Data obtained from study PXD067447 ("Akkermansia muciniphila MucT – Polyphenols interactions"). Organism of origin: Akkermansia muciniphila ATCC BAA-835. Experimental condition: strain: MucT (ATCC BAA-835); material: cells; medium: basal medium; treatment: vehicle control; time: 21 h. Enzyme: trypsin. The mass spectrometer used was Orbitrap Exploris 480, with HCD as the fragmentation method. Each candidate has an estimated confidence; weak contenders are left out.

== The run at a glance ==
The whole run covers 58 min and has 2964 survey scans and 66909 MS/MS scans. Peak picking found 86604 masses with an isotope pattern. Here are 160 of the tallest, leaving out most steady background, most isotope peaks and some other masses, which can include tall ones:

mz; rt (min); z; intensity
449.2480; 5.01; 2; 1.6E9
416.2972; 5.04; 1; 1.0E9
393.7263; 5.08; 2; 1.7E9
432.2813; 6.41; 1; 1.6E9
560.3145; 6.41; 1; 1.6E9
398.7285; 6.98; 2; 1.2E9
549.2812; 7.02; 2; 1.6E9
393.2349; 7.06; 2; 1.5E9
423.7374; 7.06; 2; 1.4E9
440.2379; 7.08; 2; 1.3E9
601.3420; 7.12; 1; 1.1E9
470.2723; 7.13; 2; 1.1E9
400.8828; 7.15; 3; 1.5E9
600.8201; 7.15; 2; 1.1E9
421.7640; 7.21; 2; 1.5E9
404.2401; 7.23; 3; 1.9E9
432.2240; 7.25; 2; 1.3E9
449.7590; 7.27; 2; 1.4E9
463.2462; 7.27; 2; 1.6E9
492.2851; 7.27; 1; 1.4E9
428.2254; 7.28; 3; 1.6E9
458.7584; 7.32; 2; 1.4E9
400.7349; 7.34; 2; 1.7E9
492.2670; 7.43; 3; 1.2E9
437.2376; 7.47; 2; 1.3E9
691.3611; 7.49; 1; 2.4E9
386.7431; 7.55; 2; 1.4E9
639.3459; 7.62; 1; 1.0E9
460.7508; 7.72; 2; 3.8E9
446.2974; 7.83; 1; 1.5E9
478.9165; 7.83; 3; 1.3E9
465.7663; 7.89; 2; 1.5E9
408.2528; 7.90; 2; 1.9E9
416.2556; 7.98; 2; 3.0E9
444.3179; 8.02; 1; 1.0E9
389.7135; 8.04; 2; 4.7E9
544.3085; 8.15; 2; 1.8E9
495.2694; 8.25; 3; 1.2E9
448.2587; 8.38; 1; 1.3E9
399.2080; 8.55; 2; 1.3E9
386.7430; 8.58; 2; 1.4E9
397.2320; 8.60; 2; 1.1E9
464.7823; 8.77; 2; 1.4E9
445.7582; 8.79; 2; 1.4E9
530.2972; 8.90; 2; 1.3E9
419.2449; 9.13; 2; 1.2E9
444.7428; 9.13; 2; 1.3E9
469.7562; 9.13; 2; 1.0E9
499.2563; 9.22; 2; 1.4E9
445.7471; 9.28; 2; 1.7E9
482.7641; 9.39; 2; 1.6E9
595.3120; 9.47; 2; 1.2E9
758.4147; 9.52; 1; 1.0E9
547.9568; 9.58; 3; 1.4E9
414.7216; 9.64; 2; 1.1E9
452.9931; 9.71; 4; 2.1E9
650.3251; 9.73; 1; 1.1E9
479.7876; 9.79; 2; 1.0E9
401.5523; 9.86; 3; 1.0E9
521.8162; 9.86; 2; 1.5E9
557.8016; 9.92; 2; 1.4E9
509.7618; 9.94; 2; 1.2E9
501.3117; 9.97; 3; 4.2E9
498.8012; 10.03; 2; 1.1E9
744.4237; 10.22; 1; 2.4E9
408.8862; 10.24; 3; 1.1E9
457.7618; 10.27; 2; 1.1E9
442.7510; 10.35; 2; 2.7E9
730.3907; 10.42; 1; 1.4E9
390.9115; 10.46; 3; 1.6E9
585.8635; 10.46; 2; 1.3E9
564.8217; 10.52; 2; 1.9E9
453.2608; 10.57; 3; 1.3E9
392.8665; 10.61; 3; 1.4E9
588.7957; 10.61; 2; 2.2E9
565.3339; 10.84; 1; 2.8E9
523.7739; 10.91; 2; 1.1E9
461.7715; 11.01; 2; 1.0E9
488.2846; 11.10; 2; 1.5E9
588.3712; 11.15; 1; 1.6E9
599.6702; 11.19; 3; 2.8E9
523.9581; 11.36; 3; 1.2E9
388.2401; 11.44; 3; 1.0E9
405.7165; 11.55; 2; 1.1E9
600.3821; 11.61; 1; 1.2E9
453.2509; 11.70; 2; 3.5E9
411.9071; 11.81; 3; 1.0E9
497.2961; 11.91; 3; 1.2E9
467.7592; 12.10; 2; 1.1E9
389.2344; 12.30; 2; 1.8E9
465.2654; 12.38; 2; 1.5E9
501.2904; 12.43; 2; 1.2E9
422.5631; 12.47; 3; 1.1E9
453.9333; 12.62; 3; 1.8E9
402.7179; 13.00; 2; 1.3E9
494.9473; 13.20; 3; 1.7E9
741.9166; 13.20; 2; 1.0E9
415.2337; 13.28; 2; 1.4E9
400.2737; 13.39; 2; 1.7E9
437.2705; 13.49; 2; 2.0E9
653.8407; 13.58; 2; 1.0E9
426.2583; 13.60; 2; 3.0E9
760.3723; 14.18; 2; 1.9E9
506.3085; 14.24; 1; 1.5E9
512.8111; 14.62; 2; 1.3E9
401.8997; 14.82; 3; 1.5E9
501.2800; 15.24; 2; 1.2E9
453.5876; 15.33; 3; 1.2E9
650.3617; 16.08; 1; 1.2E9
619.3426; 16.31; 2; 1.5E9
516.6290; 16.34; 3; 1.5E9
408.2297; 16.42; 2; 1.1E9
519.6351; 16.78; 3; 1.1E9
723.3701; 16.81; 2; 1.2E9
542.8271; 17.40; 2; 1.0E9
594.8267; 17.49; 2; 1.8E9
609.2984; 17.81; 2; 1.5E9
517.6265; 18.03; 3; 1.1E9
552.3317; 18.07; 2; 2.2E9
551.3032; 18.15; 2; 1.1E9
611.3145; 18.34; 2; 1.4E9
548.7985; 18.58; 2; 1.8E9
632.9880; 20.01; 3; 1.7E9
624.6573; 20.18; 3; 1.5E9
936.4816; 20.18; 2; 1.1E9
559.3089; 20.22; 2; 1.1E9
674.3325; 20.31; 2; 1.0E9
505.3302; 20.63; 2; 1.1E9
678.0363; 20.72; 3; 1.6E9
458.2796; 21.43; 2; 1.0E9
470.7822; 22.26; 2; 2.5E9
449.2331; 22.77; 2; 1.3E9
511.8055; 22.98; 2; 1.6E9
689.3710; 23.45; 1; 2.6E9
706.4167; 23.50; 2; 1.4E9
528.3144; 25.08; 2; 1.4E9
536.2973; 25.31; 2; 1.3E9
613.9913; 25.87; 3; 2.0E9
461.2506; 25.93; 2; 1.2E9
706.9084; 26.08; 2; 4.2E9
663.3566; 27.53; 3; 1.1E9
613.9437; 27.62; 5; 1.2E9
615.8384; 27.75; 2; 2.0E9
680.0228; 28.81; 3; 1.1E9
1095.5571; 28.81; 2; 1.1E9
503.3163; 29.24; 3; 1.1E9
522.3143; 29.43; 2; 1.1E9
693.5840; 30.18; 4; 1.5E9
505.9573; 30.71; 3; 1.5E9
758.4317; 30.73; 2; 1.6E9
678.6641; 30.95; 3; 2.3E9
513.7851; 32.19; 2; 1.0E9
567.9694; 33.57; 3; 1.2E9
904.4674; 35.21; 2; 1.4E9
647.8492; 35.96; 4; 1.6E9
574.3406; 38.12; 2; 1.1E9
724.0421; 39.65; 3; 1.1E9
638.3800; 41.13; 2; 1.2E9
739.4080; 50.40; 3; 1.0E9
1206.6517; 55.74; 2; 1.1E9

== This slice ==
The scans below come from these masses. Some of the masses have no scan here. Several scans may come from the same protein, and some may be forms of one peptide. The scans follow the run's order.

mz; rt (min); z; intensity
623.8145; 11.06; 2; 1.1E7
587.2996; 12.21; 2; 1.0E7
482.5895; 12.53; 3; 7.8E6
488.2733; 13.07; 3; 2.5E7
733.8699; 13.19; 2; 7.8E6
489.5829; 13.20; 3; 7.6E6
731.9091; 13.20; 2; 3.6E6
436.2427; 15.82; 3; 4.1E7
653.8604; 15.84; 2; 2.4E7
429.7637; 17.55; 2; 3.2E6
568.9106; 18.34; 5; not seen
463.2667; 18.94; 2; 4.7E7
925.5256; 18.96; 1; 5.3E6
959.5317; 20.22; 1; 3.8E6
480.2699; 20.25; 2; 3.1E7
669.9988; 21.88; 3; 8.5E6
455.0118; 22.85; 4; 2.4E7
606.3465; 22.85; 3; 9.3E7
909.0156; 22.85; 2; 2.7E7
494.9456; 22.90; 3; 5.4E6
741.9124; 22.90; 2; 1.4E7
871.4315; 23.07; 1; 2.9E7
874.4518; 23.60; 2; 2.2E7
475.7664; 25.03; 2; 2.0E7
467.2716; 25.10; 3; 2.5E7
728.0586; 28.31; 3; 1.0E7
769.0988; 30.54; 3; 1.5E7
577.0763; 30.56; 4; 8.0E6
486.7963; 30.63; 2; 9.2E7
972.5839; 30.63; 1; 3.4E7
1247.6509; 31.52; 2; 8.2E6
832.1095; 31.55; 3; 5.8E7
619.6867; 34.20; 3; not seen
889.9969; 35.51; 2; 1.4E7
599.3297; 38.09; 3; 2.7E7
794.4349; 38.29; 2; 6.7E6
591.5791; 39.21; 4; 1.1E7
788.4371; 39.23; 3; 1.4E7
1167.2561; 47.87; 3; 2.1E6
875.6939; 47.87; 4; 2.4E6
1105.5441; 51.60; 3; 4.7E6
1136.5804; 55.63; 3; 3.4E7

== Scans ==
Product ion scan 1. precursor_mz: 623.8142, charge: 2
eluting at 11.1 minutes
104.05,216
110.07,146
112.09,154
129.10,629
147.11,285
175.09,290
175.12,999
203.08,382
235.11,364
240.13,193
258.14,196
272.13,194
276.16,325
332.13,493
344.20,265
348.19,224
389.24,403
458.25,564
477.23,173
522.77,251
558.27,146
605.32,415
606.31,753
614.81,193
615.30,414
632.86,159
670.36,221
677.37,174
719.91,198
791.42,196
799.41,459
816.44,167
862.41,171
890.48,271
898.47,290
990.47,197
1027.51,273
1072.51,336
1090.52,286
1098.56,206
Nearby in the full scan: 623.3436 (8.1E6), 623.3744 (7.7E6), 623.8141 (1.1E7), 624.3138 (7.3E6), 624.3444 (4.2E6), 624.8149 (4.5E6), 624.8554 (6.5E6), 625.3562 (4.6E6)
Best candidate: MAEVEEQVRR
Estimated probability: 99%
Could also be: none
Fragment annotation:
104.05,immonium M
112.09,immonium R-NH3
175.09,a2
175.12,y1
203.08,b2
332.13,b3
344.20,y5^2
458.25,y7^2
522.77,y8^2
614.81,prec-H2O^2
615.30,prec-NH3^2
670.36,y5-NH3
799.41,y6-NH3
816.44,y6
898.47,y7-NH3
1027.51,y8-NH3
1072.51,b9
1098.56,y9-NH3

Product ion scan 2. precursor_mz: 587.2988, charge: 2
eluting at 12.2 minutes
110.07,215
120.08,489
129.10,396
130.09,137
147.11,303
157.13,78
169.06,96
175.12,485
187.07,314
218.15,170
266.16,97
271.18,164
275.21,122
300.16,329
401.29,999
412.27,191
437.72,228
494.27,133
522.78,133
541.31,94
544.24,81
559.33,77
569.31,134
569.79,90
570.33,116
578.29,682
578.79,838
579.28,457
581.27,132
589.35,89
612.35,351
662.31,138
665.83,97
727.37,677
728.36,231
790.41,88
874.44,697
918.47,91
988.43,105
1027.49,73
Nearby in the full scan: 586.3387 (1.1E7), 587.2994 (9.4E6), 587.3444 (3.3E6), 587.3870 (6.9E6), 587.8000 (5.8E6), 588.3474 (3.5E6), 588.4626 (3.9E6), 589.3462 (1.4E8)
Best candidate: EGLFDAEHKK
Estimated probability: 99%
Could also be: none
Fragment annotation:
110.07,immonium H
120.08,immonium F
129.10,y1-H2O
130.09,y1-NH3
147.11,y1
169.06,b2-H2O
187.07,b2
266.16,internal HK
275.21,y2
300.16,b3
412.27,y3
437.72,y7^2
494.27,y8^2
522.78,y9^2
541.31,y4
544.24,b5-H2O
578.29,prec-H2O^2
578.79,prec-H2O^2 13C
612.35,y5
727.37,y6
874.44,y7
1027.49,b9

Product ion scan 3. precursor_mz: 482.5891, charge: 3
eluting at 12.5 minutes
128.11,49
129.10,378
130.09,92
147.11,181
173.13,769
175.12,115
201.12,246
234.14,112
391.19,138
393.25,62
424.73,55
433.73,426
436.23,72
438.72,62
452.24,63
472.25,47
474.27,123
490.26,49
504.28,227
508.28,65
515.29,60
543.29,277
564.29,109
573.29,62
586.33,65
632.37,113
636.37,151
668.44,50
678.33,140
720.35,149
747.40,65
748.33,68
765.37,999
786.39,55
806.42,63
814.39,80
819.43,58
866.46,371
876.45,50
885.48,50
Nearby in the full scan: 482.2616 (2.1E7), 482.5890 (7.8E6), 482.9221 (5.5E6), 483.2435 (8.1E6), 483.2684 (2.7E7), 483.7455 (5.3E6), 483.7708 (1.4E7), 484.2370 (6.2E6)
Best candidate: DRLSAPC(+71.04)KITDR
Estimated probability: 45%
Could also be: DRISAPC(+71.04)KITDR (45%)
I/L variants: identical fragment masses.
Fragment annotation under the best match:
175.12,y1
391.19,y3
452.24,y7^2
472.25,b4
504.28,y4
515.29,a5
543.29,b5
632.37,y5
786.39,a7
806.42,y6
814.39,b7

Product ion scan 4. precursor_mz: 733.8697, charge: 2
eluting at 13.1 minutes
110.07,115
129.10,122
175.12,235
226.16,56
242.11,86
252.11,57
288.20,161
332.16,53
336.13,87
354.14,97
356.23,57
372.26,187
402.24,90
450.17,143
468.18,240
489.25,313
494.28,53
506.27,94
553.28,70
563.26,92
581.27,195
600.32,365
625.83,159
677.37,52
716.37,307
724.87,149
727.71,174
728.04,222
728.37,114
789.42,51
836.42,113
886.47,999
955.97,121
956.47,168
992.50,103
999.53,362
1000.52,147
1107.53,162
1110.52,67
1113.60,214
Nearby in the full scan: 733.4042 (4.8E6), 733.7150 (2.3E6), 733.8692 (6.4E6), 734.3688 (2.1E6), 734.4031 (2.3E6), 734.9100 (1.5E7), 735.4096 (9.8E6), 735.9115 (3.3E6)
Best candidate: ESHNLPTTGQLNR
Estimated probability: 99%
Could also be: none
Fragment annotation:
110.07,immonium H
175.12,y1
252.11,internal HN
336.13,b3-H2O
354.14,b3
450.17,b4-H2O
468.18,b4
553.28,a5
563.26,b5-H2O
581.27,b5
625.83,y11^2
724.87,prec-H2O^2
789.42,y7
886.47,y8
1113.60,y10
Likely also present: ATSVDGVYDADPKK, 2+, precursor 733.37. Ions: y3 372.26, y7 836.42, y9 992.50, y10 1107.53

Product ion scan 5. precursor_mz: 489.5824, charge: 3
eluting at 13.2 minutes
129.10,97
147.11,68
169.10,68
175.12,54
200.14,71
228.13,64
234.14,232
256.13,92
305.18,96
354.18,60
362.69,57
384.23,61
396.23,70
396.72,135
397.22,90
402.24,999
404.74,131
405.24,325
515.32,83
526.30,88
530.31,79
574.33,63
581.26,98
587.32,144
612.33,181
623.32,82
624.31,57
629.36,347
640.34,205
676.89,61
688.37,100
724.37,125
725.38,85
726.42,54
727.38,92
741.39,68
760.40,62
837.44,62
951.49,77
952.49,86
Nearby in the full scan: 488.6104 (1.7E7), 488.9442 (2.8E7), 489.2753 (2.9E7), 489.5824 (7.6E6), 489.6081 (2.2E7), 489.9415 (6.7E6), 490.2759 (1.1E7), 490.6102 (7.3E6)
Best candidate: ESHNLPTTGQLNR
Estimated probability: 90%
Could also be: none
Fragment annotation:
175.12,y1
530.31,y4
581.26,b5
587.32,y5
688.37,y6

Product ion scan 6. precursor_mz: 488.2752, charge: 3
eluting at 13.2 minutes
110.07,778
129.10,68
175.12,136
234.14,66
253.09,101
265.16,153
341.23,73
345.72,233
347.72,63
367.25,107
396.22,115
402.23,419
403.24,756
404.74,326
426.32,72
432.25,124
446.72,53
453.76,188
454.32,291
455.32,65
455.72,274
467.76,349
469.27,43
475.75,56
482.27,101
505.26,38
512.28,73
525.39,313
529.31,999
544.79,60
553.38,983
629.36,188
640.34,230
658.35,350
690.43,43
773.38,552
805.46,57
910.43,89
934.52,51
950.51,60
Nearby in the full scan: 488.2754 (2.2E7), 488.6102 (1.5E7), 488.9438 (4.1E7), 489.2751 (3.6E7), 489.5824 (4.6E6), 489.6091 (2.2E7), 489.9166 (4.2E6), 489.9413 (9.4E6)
Best candidate: RIAIVHDEPGVTR
Estimated probability: 99%
Could also be: none
Fragment annotation:
110.07,immonium H
175.12,y1
253.09,internal HD
265.16,y5^2
341.23,b3
345.72,b6^2
403.24,b7^2
432.25,y4
446.72,y8-H2O^2
455.72,y8^2
467.76,b8^2
482.27,prec-H2O^3
505.26,y9^2
512.28,y5-NH3
525.39,a5
529.31,y5
544.79,b10^2
553.38,b5
640.34,y6-H2O
658.35,y6
690.43,b6
773.38,y7
805.46,b7
910.43,y8
934.52,b8

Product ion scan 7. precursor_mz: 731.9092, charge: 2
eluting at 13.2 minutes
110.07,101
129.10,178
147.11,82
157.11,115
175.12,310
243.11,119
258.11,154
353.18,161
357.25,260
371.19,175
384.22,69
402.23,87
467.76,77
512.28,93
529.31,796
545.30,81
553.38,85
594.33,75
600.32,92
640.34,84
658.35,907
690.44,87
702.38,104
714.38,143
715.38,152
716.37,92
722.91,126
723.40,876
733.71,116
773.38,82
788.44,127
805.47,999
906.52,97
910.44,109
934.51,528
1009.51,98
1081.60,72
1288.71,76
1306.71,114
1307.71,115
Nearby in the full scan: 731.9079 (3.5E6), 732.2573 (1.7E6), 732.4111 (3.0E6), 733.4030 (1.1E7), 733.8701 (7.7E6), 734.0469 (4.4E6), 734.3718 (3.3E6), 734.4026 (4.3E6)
Same neutral mass as scan 6, in a different charge state and at about the same time. The peaks in common include scan 6's b7, b8, b8^2, y1, y5, y6, y7 and y8.
Best candidate: RIAIVHDEPGVTR
Estimated probability: 99%
Could also be: none
Fragment annotation:
110.07,immonium H
157.11,y1-H2O
175.12,y1
467.76,b8^2
512.28,y5-NH3
529.31,y5
553.38,b5
594.33,b11^2
640.34,y6-H2O
658.35,y6
690.44,b6
722.91,prec-H2O^2
723.40,prec-NH3^2
773.38,y7
788.44,b7-NH3
805.47,b7
906.52,a8
910.44,y8
934.51,b8
1009.51,y9
1288.71,b12
1306.71,y12
1307.71,y12 13C

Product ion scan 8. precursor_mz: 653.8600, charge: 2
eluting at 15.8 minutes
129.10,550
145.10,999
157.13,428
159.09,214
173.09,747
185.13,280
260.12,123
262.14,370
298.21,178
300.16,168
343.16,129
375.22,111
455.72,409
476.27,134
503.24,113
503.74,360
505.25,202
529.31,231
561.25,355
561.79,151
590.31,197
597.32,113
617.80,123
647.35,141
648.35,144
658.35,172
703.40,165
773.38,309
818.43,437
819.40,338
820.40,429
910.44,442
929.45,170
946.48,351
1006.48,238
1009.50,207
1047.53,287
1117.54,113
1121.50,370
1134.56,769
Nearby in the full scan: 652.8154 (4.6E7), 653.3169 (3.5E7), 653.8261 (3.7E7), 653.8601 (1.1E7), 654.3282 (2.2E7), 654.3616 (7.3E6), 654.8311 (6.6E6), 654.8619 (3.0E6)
Compared with scan 6, this peptide measures about 156.10 Da lighter. Recurring here: that scan's y5, y6, y7, y8, y8^2 and y9^2. Shifted by that mass: that scan's b3 to 185.13 (b2 here).
Best candidate: IAIVHDEPGVTR
Estimated probability: 99%
Could also be: none
Fragment annotation:
157.13,a2
185.13,b2
298.21,b3
455.72,y8^2
505.25,y9^2
529.31,y5
597.32,y11^2
658.35,y6
773.38,y7
910.44,y8
1009.50,y9
Likely also present: TASTQDLNTLKD, 2+, precursor 653.83. Ions: b2 173.09, b3 260.12, y2 262.14, y3 375.22, y4 476.27, y5 590.31, y6 703.40, y7 818.43, y8 946.48, y9 1047.53, y10 1134.56

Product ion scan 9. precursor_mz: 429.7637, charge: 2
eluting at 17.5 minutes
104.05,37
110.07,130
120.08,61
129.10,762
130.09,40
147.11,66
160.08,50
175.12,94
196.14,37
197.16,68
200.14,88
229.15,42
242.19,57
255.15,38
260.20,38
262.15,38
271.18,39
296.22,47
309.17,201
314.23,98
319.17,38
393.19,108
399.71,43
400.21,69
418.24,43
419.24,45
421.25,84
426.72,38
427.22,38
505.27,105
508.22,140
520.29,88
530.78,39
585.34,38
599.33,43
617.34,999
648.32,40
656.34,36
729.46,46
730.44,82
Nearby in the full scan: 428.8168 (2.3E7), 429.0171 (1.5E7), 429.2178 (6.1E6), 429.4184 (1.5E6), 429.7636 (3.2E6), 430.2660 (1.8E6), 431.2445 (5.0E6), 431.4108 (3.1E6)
Best candidate: KIPTFPR
Estimated probability: 99%
Could also be: none
Fragment annotation:
120.08,immonium F
175.12,y1
242.19,b2
255.15,y2-NH3
309.17,y5^2
419.24,y3
421.25,prec-NH3^2
520.29,y4
599.33,y5-H2O
617.34,y5

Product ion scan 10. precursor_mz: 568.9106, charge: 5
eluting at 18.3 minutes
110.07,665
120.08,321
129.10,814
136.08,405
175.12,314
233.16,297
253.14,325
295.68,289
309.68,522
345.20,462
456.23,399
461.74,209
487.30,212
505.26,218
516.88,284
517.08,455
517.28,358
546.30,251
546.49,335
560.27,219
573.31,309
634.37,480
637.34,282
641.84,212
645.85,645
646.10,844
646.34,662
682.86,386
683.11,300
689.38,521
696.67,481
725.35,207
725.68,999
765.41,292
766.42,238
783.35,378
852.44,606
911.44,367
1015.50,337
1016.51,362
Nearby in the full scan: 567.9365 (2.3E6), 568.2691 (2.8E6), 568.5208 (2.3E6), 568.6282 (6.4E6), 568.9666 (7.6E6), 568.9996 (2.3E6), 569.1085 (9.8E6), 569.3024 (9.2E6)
Best candidate: IFHNALHINKLEHQLQMRHPAHR
Estimated probability: 60%
Could also be: none
Fragment annotation:
110.07,immonium H
120.08,immonium F
175.12,y1
233.16,a2
516.88,y21^5
517.08,y21^5 13C
517.28,y21^5 13C2
546.30,y22^5
546.49,y22^5 13C
573.31,y9^2
637.34,y10^2
646.34,b16^3
1015.50,y8-NH3
1016.51,y8-NH3 13C

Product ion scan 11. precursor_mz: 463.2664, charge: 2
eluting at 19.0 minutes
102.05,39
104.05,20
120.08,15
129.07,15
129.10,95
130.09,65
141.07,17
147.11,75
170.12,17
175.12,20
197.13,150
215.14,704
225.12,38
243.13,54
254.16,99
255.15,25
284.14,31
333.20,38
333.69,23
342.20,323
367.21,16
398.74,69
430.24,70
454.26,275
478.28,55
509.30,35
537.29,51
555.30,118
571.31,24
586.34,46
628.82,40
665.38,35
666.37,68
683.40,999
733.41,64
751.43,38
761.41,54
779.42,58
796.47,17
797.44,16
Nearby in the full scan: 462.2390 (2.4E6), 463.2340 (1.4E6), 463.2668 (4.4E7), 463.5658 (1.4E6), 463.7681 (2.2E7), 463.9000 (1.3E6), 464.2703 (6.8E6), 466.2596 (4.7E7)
Best candidate: ELPRPWK
Estimated probability: 99%
Could also be: none
Fragment annotation:
102.05,a1
129.10,y1-H2O
130.09,y1-NH3
147.11,y1
215.14,a2
225.12,b2-H2O
243.13,b2
254.16,internal PR
284.14,internal PW
333.69,y5-NH3^2
342.20,y5^2
398.74,y6^2
430.24,y3
454.26,prec-H2O^2
478.28,b4-H2O
537.29,internal PRPW
586.34,y4
666.37,y5-NH3
683.40,y5
751.43,a6
761.41,b6-H2O
779.42,b6

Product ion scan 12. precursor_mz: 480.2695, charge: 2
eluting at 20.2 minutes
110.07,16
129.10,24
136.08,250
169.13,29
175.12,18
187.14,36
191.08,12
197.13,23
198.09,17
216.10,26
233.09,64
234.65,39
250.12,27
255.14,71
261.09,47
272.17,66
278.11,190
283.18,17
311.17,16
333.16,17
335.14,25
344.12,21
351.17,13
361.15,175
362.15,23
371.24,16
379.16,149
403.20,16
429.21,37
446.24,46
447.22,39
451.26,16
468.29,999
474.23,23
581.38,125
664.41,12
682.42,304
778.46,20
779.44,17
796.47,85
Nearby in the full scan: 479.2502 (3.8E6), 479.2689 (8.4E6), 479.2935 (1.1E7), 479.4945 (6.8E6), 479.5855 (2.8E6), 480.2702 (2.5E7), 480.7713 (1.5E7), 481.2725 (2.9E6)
Best candidate: YNTIPVPR
Estimated probability: 99%
Could also be: none
Fragment annotation:
136.08,immonium Y
169.13,internal PV-CO
175.12,y1
197.13,internal PV
198.09,internal NT-H2O
216.10,internal NT
234.65,y4^2
250.12,a2
255.14,y2-NH3
261.09,b2-NH3
272.17,y2
278.11,b2
351.17,a3
361.15,b3-H2O
371.24,y3
379.16,b3
451.26,y4-NH3
468.29,y4
474.23,b4-H2O
581.38,y5
664.41,y6-H2O
682.42,y6
778.46,y7-H2O
779.44,y7-NH3
796.47,y7

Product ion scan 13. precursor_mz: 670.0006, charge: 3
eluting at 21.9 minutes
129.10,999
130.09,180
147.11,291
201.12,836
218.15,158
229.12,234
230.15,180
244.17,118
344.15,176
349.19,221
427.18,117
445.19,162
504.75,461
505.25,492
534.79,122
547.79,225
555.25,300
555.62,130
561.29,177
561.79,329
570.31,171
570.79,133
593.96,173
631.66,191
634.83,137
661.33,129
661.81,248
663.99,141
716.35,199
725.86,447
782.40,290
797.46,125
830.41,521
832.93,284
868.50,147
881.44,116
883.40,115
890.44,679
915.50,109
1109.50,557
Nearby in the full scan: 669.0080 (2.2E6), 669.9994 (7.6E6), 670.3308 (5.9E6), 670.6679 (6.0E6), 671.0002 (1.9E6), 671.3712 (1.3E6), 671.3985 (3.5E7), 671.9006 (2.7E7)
Best candidate: DLDTLKTDRQAC(+71.04)LDMAK
Estimated probability: 65%
Could also be: none
Fragment annotation:
129.10,y1-H2O
130.09,y1-NH3
147.11,y1
201.12,a2
218.15,y2
229.12,b2
230.15,internal KT
344.15,b3
349.19,y3
427.18,b4-H2O
445.19,b4
555.62,y14^3
593.96,y15^3
631.66,y16^3
661.81,y11^2
663.99,prec-H2O^3
716.35,b12^2
725.86,y12^2
782.40,y13^2
830.41,b14^2
832.93,y14^2
890.44,y15^2

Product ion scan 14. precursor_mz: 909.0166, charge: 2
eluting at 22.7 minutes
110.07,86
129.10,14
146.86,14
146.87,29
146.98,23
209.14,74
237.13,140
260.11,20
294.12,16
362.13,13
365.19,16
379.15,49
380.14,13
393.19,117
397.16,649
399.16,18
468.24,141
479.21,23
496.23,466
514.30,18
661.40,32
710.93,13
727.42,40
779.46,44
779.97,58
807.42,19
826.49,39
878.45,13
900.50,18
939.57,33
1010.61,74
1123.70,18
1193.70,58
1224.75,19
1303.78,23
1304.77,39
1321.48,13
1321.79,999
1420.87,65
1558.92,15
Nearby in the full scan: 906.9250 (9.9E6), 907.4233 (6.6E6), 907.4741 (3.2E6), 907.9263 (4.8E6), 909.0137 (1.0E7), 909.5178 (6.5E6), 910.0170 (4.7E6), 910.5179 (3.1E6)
Best candidate: MQHVPTIAIVGRPNVGK
Estimated probability: 99%
Could also be: none
Fragment annotation:
110.07,immonium H
129.10,y1-H2O
209.14,internal HV-CO
237.13,internal HV
260.11,b2
365.19,internal QHV
379.15,b3-H2O
397.16,b3
468.24,a4
479.21,b4-NH3
496.23,b4
514.30,y5
661.40,y13^2
710.93,y14^2
727.42,y7
779.46,y15^2
779.97,y15^2 13C
807.42,b7
826.49,y8
878.45,b8
900.50,prec-NH3^2
939.57,y9
1010.61,y10
1123.70,y11
1224.75,y12
1303.78,y13-H2O
1304.77,y13-NH3
1321.79,y13
1420.87,y14

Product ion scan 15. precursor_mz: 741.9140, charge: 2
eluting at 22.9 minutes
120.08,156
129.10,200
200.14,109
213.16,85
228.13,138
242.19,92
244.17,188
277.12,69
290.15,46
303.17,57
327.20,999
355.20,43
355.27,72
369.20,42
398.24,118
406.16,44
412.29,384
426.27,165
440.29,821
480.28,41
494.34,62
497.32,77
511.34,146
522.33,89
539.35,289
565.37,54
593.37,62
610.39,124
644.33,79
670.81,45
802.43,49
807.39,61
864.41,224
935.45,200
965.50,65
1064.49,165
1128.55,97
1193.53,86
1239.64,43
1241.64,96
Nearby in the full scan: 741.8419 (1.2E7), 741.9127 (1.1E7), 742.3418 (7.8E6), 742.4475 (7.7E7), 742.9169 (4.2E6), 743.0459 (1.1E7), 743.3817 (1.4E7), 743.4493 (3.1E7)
Best candidate: LKIYYATTAVDPK
Estimated probability: 90%
Could also be: none
Fragment annotation:
129.10,y1-H2O
242.19,b2
244.17,y2
355.27,b3
802.43,y8
965.50,y9
1128.55,y10
1239.64,b11
1241.64,y11
Likely also present: AAFEEAGYFQGHR, 2+, precursor 741.84. Ions: b3 290.15, y3 369.20, y5 644.33, y6 807.39, y7 864.41, y8 935.45, y9 1064.49, y10 1193.53

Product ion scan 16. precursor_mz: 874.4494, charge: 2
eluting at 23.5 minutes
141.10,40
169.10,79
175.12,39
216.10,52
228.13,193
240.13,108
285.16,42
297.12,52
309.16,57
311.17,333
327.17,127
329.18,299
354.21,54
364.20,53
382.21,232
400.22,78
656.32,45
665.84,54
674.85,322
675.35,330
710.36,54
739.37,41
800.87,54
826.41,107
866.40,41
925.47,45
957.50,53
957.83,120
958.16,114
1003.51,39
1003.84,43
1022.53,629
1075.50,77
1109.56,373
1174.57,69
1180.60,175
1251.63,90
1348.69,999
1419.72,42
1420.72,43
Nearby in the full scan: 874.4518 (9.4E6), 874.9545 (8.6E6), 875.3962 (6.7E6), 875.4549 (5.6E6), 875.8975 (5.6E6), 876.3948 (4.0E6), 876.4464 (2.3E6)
Best candidate: EAKAEEIALLTDMASR
Estimated probability: 30%
Could also be: none
Fragment annotation:
175.12,y1
311.17,b3-H2O
329.18,b3
382.21,b4-H2O
400.22,b4
665.84,y12-H2O^2
674.85,y12^2
675.35,y12^2 13C
710.36,y13^2
1348.69,y12
1419.72,y13
1420.72,y13 13C

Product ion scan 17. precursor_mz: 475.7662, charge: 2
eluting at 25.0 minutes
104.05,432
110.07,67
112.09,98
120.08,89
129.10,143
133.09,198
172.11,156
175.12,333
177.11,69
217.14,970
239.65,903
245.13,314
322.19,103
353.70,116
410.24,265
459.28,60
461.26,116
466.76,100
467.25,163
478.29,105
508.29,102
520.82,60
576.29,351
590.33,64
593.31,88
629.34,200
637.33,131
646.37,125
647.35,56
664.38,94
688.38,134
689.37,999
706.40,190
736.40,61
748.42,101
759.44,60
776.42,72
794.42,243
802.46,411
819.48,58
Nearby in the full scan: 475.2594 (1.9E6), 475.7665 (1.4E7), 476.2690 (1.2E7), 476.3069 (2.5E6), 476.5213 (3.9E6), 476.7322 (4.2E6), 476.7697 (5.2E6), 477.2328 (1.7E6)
Best candidate: MLLDRFR
Estimated probability: 99%
Could also be: none
Fragment annotation:
104.05,immonium M
112.09,immonium R-NH3
120.08,immonium F
175.12,y1
217.14,a2
245.13,b2
322.19,y2
353.70,y5^2
410.24,y6^2
461.26,y3-NH3
466.76,prec-H2O^2
467.25,prec-NH3^2
478.29,y3
576.29,y4-NH3
593.31,y4
629.34,b5
688.38,y5-H2O
689.37,y5-NH3
706.40,y5
748.42,a6
776.42,b6
802.46,y6-NH3
819.48,y6

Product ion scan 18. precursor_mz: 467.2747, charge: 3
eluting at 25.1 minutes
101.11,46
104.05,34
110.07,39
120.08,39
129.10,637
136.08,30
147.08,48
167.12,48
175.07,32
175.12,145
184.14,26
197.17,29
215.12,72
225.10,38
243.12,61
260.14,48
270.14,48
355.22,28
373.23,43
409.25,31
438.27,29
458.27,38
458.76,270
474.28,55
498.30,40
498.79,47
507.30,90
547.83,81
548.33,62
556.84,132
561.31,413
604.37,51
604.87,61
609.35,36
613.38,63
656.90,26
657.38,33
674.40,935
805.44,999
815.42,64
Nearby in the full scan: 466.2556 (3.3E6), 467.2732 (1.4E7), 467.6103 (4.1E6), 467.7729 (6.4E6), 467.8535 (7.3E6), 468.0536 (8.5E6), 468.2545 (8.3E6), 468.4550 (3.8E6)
Best candidate: SSLVNAILRDRR
Estimated probability: 90%
Could also be: none
Fragment annotation:
147.08,a2
175.07,b2
175.12,y1
270.14,b3-H2O
409.25,y10^3
438.27,y11^3
498.30,y8-H2O^2
498.79,y8-NH3^2
507.30,y8^2
547.83,y9-H2O^2
548.33,y9-NH3^2
556.84,y9^2
604.37,y10-H2O^2
604.87,y10-NH3^2
613.38,y10^2
656.90,y11^2

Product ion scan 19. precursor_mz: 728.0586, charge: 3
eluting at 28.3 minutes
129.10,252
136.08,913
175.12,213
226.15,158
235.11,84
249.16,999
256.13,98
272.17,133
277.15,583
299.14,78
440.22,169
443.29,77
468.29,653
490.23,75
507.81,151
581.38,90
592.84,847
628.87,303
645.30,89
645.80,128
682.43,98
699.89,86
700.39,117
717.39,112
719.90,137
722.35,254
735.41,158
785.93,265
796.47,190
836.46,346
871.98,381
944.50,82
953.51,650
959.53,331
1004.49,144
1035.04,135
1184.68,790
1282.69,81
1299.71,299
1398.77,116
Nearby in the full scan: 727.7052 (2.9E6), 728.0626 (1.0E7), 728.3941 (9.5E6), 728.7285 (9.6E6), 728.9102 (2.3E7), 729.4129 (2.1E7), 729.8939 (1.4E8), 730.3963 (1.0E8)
Relative to scan 12, this peptide measures about 1222.63 Da heavier. The peaks in common include that scan's y1, y2, y4, y5, y6 and y7.
Best candidate: IYYATTAVDPKYNTIPVPR
Estimated probability: 99%
Could also be: none
Fragment annotation:
136.08,immonium Y
175.12,y1
226.15,internal PK
235.11,internal YA
249.16,a2
272.17,y2
277.15,b2
440.22,b3
468.29,y4
581.38,y5
592.84,y10^2
682.43,y6
699.89,y12^2
700.39,y12^2 13C
717.39,internal PKYNTI
735.41,y13^2
785.93,y14^2
796.47,y7
836.46,y15^2
871.98,y16^2
944.50,y17-H2O^2
953.51,y17^2
959.53,y8
1035.04,y18^2
1184.68,y10
1299.71,y11
1398.77,y12

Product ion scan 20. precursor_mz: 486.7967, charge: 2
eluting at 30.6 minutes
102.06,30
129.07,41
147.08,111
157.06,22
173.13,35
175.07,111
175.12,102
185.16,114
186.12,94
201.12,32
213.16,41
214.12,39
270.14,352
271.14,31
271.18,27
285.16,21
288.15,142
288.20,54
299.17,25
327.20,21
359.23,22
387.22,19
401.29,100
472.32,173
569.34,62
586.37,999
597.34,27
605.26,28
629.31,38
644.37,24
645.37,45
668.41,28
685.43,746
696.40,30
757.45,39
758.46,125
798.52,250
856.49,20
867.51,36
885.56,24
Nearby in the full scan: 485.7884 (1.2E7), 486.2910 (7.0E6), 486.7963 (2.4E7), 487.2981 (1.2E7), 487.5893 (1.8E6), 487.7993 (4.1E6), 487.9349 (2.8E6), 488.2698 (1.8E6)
Best candidate: SSLVNAILR
Estimated probability: 99%
Could also be: none
Fragment annotation:
147.08,a2
157.06,b2-H2O
173.13,internal SL-CO
175.07,b2
175.12,y1
185.16,internal LV-CO
186.12,internal VN-CO
201.12,internal SL
213.16,internal LV
214.12,internal VN
270.14,b3-H2O
285.16,internal VNA
288.15,b3
288.20,y2
299.17,internal NAI
327.20,internal LVN
359.23,a4
387.22,b4
401.29,y3
472.32,y4
569.34,y5-NH3
586.37,y5
668.41,y6-NH3
685.43,y6
798.52,y7

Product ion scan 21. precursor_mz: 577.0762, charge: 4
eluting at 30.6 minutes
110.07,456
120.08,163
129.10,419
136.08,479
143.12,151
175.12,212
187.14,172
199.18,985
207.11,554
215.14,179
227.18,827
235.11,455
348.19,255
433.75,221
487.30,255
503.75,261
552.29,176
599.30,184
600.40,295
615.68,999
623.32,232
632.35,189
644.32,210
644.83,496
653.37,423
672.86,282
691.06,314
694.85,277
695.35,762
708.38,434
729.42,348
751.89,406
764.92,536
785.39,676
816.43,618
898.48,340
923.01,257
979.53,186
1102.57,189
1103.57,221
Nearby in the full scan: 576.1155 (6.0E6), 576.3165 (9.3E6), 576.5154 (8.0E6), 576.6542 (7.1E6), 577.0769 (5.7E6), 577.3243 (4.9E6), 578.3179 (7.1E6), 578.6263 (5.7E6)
Best candidate: AYLLPIRVQGAGAEHEIAAAVR
Estimated probability: 90%
Could also be: none
Fragment annotation:
110.07,immonium H
136.08,immonium Y
175.12,y1
207.11,a2
235.11,b2
348.19,b3
433.75,y8^2
487.30,y5
615.68,y18^3
653.37,y19^3
691.06,y20^3
729.42,y7
923.01,y18^2

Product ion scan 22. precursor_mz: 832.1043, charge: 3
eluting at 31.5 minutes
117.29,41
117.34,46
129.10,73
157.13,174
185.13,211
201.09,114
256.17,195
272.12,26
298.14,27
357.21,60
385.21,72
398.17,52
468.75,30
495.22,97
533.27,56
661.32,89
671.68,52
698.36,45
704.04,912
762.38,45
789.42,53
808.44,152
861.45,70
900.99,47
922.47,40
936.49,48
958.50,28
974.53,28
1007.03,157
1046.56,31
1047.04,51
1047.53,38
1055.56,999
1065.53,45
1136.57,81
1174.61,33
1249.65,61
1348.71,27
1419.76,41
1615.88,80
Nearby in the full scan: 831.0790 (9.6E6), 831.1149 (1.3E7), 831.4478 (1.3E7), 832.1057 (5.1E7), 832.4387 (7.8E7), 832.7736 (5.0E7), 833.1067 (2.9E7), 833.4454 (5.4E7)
Best candidate: AIAEPPDGQPVAVIAEFKQSSPSR
Estimated probability: 99%
Could also be: none
Fragment annotation:
157.13,a2
185.13,b2
201.09,internal AE
256.17,b3
272.12,internal SSP
298.14,internal AEP
357.21,a4
385.21,b4
398.17,internal PDGQ
468.75,y8^2
495.22,internal PPDGQ
533.27,y5
661.32,y6
789.42,y7
808.44,y15^2
900.99,y17^2
936.49,y8
958.50,y18^2
1007.03,y19^2
1047.04,y20-NH3^2
1047.53,y9-H2O
1055.56,y20^2
1065.53,y9
1136.57,y10
1249.65,y11
1348.71,y12
1419.76,y13
1615.88,y15

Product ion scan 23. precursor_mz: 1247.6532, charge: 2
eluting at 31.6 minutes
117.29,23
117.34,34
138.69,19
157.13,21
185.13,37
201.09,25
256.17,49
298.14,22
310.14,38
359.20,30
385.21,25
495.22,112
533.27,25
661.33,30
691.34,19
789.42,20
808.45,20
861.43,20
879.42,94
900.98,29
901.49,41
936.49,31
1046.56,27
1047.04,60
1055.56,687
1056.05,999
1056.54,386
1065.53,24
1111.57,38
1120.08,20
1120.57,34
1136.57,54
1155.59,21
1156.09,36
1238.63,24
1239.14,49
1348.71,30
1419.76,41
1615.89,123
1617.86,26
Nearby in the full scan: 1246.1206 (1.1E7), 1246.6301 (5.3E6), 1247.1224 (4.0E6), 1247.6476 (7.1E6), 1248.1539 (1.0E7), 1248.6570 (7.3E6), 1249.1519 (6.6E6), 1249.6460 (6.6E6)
Same neutral mass as scan 22, at another charge and at about the same time. Recurring here: that scan's y9, y10, y12, y13, y15, y15^2, y17^2 and y20^2.
Best candidate: AIAEPPDGQPVAVIAEFKQSSPSR
Estimated probability: 99%
Could also be: none
Fragment annotation:
157.13,a2
185.13,b2
201.09,internal AE
256.17,b3
298.14,internal AEP
310.14,internal PPD
359.20,y3
385.21,b4
495.22,internal PPDGQ
533.27,y5
661.33,y6
789.42,y7
808.45,y15^2
879.42,b9
900.98,y17^2
901.49,y17^2 13C
936.49,y8
1047.04,y20-NH3^2
1055.56,y20^2
1065.53,y9
1111.57,y21-NH3^2
1120.08,y21^2
1136.57,y10
1155.59,y22^2
1156.09,y22^2 13C
1238.63,prec-H2O^2
1239.14,prec-NH3^2
1348.71,y12
1419.76,y13
1615.89,y15

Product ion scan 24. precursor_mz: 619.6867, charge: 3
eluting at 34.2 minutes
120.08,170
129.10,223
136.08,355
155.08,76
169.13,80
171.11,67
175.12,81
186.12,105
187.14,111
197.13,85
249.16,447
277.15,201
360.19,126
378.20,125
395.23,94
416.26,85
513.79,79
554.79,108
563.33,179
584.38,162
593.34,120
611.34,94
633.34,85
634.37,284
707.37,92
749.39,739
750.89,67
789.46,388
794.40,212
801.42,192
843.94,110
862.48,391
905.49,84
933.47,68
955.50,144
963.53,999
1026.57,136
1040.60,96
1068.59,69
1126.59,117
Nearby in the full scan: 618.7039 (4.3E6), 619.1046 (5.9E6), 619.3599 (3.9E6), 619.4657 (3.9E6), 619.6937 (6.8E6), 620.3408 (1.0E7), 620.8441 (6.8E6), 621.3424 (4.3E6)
Best candidate: IREAYPAPGIPVIFSAR
Estimated probability: 90%
Could also be: none
Fragment annotation:
120.08,immonium F
136.08,immonium Y
175.12,y1
395.23,y7^2
593.34,y5
633.34,b5
789.46,y7
801.42,b7
955.50,b9
1068.59,b10
Likely also present: LYTIDAFAVAR, 2+, precursor 620.34. Ions: b2 277.15, b3 378.20, y4 416.26, y5 563.33, y6 634.37, y7 749.39, y8 862.48, y9 963.53, y10 1126.59

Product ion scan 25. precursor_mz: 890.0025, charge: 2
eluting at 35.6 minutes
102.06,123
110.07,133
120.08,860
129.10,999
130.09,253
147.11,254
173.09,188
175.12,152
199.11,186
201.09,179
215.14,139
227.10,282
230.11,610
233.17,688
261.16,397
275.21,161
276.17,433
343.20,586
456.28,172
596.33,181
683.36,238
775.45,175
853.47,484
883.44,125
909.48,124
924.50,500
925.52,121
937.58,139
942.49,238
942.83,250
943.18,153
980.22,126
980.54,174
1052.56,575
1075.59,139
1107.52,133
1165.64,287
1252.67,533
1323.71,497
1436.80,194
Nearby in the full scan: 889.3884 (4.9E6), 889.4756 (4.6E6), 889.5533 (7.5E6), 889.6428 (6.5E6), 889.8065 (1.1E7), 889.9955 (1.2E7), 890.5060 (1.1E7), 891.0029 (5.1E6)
Best candidate: TQLLASLQAGLSHAAAAR
Estimated probability: 99%
Could also be: none
Fragment annotation:
110.07,immonium H
175.12,y1
230.11,b2
343.20,b3
456.28,b4
596.33,y6
683.36,y7
775.45,y16^2
853.47,y9
924.50,y10
1052.56,y11
1165.64,y12
1252.67,y13
1323.71,y14
1436.80,y15

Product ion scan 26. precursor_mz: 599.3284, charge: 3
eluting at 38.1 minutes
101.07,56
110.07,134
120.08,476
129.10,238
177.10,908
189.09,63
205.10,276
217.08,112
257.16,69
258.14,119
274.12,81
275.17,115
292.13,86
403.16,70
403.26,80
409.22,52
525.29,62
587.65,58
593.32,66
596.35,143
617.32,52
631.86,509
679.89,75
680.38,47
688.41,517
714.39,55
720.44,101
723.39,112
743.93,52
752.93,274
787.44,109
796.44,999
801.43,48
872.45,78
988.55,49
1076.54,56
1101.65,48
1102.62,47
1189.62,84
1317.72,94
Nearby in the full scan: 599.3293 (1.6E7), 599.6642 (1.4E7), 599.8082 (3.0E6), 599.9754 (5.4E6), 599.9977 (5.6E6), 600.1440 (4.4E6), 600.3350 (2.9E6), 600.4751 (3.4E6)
Best candidate: GFSELASRLDGFLKQK
Estimated probability: 99%
Could also be: none
Fragment annotation:
101.07,immonium Q
120.08,immonium F
129.10,y1-H2O
177.10,a2
189.09,internal SE-CO
205.10,b2
217.08,internal SE
257.16,y2-H2O
258.14,y2-NH3
274.12,b3-H2O
275.17,y2
292.13,b3
403.16,b4-H2O
403.26,y3
593.32,prec-H2O^3
596.35,y10^2
631.86,y11^2
679.89,y12-NH3^2
688.41,y12^2
720.44,y6
743.93,y13-H2O^2
752.93,y13^2
787.44,y14-H2O^2
796.44,y14^2
1076.54,b10

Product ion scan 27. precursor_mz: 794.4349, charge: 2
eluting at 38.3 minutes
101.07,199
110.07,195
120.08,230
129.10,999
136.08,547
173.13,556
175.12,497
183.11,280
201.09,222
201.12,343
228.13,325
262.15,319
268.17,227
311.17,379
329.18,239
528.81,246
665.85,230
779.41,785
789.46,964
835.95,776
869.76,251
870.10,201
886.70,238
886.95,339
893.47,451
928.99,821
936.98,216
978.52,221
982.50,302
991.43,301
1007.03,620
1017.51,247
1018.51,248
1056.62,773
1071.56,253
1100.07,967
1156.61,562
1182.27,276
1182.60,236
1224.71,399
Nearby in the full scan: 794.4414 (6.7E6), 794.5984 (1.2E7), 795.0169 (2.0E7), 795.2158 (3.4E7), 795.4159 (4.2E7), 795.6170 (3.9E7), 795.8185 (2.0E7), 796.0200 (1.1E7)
Best candidate: EAYPAPGIPVIFSAR
Estimated probability: 90%
Could also be: none
Fragment annotation:
120.08,immonium F
136.08,immonium Y
175.12,y1
201.09,b2
268.17,internal PGI
528.81,y10^2
789.46,y7
1056.62,y10
1224.71,y12

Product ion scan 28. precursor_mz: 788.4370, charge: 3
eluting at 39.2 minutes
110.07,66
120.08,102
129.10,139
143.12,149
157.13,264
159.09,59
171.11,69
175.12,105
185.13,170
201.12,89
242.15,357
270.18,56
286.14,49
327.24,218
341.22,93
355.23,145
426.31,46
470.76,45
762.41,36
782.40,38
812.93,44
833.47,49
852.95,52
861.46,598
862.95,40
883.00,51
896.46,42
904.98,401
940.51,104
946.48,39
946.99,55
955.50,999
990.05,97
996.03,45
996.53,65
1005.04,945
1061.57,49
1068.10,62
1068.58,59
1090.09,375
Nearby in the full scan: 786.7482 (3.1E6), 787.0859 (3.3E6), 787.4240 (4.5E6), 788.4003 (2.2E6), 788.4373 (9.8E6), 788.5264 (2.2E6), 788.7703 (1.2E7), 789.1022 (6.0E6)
Best candidate: AIGIVTSPTGAVIQDMRHVLER
Estimated probability: 90%
Could also be: none
Fragment annotation:
110.07,immonium H
143.12,internal IG-CO
157.13,a2
171.11,internal IG
175.12,y1
185.13,b2
201.12,internal VT
242.15,b3
286.14,internal TSP
327.24,a4
341.22,internal VIQ
355.23,b4
470.76,y7^2
762.41,y13^2
812.93,y14^2
852.95,y15-NH3^2
861.46,y15^2
896.46,y16-NH3^2
904.98,y16^2
940.51,y7
946.48,y17-H2O^2
946.99,y17-NH3^2
955.50,y17^2
996.03,y18-H2O^2
996.53,y18-NH3^2
1005.04,y18^2
1061.57,y19^2
1090.09,y20^2

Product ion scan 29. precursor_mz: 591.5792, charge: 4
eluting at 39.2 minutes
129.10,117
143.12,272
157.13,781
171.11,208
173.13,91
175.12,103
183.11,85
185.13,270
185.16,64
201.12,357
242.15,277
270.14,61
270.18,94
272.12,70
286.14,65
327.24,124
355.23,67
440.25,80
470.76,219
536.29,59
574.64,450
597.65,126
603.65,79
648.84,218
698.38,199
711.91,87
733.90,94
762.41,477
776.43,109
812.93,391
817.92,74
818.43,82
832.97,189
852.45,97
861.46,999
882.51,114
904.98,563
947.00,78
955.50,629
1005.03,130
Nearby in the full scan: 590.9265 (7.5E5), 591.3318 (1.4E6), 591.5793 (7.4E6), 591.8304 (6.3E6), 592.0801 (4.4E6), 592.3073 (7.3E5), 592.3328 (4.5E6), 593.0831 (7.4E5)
The same neutral mass as scan 28, in a different charge state and at about the same time. Shared peaks include that scan's y1, y7^2, y13^2, y14^2, y15^2, y16^2, y17^2 and y18^2.
Best candidate: AIGIVTSPTGAVIQDMRHVLER
Estimated probability: 99%
Could also be: none
Fragment annotation:
143.12,internal IG-CO
157.13,a2
171.11,internal IG
173.13,internal VT-CO
175.12,y1
183.11,internal VT-H2O
185.13,b2
201.12,internal VT
242.15,b3
270.18,internal GIV
286.14,internal TSP
327.24,a4
355.23,b4
470.76,y7^2
574.64,y15^3
603.65,y16^3
648.84,y10^2
698.38,y11^2
733.90,y12^2
762.41,y13^2
812.93,y14^2
852.45,y15-H2O^2
861.46,y15^2
904.98,y16^2
955.50,y17^2
1005.03,y18^2

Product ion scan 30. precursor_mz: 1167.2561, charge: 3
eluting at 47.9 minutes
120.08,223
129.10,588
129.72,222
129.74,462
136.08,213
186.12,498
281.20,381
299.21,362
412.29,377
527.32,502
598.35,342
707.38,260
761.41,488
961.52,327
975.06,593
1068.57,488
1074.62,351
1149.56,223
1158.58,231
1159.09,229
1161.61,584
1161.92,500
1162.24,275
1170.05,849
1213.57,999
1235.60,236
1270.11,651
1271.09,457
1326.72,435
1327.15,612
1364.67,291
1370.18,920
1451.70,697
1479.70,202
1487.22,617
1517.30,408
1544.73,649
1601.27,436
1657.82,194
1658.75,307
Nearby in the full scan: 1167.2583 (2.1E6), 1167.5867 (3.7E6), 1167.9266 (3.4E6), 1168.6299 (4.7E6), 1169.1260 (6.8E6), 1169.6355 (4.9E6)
Best candidate: GKLLDAYSLLSPYSQRLDDMEETLQNAATTR
Estimated probability: 90%
Could also be: none
Fragment annotation:
136.08,immonium Y
186.12,b2
281.20,b3-H2O
299.21,b3
412.29,b4
527.32,b5
598.35,b6
761.41,b7
961.52,b9
1068.57,b19^2
1074.62,b10
1170.05,y20^2
1213.57,y21^2
1270.11,y22^2
1364.67,y12
1370.18,b24^2
1451.70,y25^2
1479.70,y13
1487.22,y26^2
1544.73,y27^2
1601.27,y28^2
1657.82,y29^2

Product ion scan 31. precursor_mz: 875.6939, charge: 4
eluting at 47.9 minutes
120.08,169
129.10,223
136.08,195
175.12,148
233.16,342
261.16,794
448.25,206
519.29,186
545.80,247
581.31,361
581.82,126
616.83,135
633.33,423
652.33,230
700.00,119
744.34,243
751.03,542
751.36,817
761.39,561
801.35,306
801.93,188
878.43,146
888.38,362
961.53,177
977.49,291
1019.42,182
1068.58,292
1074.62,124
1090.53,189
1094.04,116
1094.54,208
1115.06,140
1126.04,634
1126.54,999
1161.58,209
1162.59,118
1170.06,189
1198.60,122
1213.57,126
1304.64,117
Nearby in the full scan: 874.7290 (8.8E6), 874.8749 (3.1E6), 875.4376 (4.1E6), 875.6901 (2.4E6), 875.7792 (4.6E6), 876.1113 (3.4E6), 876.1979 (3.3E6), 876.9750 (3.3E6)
Same neutral mass as scan 30, at another charge and at about the same time. The peaks in common include scan 30's b9, b10, y20^2 and y21^2.
Best candidate: GKLLDAYSLLSPYSQRLDDMEETLQNAATTR
Estimated probability: 90%
Could also be: none
Fragment annotation:
136.08,immonium Y
175.12,y1
448.25,y4
519.29,y5
633.33,y6
761.39,y7
961.53,b9
1074.62,b10
1170.06,y20^2
1198.60,b21^2
1213.57,y21^2
1304.64,b23-H2O^2

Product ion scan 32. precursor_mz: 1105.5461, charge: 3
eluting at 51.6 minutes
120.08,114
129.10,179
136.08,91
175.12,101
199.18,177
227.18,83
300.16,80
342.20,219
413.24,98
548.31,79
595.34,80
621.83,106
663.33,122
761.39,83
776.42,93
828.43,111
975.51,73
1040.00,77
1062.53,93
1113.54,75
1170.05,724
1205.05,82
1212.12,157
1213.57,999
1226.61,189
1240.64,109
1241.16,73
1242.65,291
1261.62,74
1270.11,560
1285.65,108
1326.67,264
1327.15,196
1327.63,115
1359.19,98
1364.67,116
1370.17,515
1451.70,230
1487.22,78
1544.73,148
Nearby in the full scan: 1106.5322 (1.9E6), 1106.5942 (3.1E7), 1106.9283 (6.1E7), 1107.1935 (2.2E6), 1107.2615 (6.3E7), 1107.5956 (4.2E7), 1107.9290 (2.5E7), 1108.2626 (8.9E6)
Compared with scan 30, this peptide measures about 185.13 Da lighter. The peaks in common include that scan's y12, y20^2, y21^2, y22^2, y25^2, y26^2 and y27^2.
Best candidate: LLDAYSLLSPYSQRLDDMEETLQNAATTR
Estimated probability: 90%
Could also be: none
Fragment annotation:
136.08,immonium Y
175.12,y1
199.18,a2
227.18,b2
300.16,internal LDA
342.20,b3
413.24,b4
663.33,b6
761.39,y7
776.42,b7
1040.00,y18^2
1170.05,y20^2
1205.05,y21-NH3^2
1213.57,y21^2
1270.11,y22^2
1364.67,y12
1370.17,y24^2
1451.70,y25^2
1487.22,y26^2
1544.73,y27^2

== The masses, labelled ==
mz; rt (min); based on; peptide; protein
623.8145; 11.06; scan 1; MAEVEEQVRR; der
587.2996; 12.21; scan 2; EGLFDAEHKK; xseA
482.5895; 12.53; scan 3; DRLSAPC(+71.04)KITDR (I or L uncertain); der
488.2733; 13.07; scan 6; RIAIVHDEPGVTR; der
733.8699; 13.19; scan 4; ESHNLPTTGQLNR; der
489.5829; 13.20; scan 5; ESHNLPTTGQLNR; der
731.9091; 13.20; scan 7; RIAIVHDEPGVTR; der
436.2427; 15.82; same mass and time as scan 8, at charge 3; IAIVHDEPGVTR; der
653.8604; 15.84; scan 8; IAIVHDEPGVTR; der
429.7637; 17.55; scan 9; KIPTFPR; xseA
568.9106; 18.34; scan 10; IFHNALHINKLEHQLQMRHPAHR (uncertain); xseA, if the peptide is right
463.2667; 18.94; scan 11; ELPRPWK; indole-3-glycerol-phosphate synthase (B2ULG7)
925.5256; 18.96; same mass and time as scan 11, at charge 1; ELPRPWK; indole-3-glycerol-phosphate synthase (B2ULG7)
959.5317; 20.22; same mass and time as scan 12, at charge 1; YNTIPVPR; der
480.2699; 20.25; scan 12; YNTIPVPR; der
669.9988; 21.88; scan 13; DLDTLKTDRQAC(+71.04)LDMAK (uncertain); indole-3-glycerol-phosphate synthase (B2ULG7), if the peptide is right
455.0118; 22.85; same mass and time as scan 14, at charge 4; MQHVPTIAIVGRPNVGK; der
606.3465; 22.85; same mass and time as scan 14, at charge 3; MQHVPTIAIVGRPNVGK; der
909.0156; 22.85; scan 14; MQHVPTIAIVGRPNVGK; der
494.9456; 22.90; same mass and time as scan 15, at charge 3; LKIYYATTAVDPK; der
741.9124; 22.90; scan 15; LKIYYATTAVDPK; der
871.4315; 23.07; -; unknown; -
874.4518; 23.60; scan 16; EAKAEEIALLTDMASR (only a guess); indole-3-glycerol-phosphate synthase (B2ULG7), if the peptide is right
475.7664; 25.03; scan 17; MLLDRFR; indole-3-glycerol-phosphate synthase (B2ULG7)
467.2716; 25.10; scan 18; SSLVNAILRDRR; der
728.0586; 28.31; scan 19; IYYATTAVDPKYNTIPVPR; der
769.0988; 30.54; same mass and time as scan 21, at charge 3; AYLLPIRVQGAGAEHEIAAAVR; xseA
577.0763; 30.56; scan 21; AYLLPIRVQGAGAEHEIAAAVR; xseA
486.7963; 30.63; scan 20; SSLVNAILR; der
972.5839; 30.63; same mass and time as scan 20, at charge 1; SSLVNAILR; der
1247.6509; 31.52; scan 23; AIAEPPDGQPVAVIAEFKQSSPSR; indole-3-glycerol-phosphate synthase (B2ULG7)
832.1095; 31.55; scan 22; AIAEPPDGQPVAVIAEFKQSSPSR; indole-3-glycerol-phosphate synthase (B2ULG7)
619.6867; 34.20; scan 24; IREAYPAPGIPVIFSAR; der
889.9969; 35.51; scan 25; TQLLASLQAGLSHAAAAR; xseA
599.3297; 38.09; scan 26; GFSELASRLDGFLKQK; der
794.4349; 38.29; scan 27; EAYPAPGIPVIFSAR; der
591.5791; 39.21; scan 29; AIGIVTSPTGAVIQDMRHVLER; xseA
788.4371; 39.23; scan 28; AIGIVTSPTGAVIQDMRHVLER; xseA
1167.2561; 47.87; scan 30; GKLLDAYSLLSPYSQRLDDMEETLQNAATTR; xseA
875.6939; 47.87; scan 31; GKLLDAYSLLSPYSQRLDDMEETLQNAATTR; xseA
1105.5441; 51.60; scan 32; LLDAYSLLSPYSQRLDDMEETLQNAATTR; xseA
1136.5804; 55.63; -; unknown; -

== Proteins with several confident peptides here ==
- Scans 1, 3, 4, 5, 6, 7, 8, 12, 14, 15, 18, 19, 20, 24, 26 and 27: 14 peptides of GTPase Der (der, B2UMV5). These scans cover residues 1-17, 28-52, 153-168, 203-214, 323-332, 366-378, 399-419 and 442-458 of its 464 residues.
- Scans 2, 9, 21, 25, 28, 29, 30, 31 and 32: 7 peptides of Exodeoxyribonuclease 7 large subunit (xseA, B2UMI1). These scans cover residues 128-166, 173-194, 311-341 and 369-386 of its 454 residues. Scan 10 may belong here too.
- Scans 11, 17, 22 and 23: 3 peptides of indole-3-glycerol-phosphate synthase (Amuc_1533, B2ULG7). These scans cover residues 1-7, 25-31 and 40-63 of its 261 residues. Scans 13 and 16 may belong here too.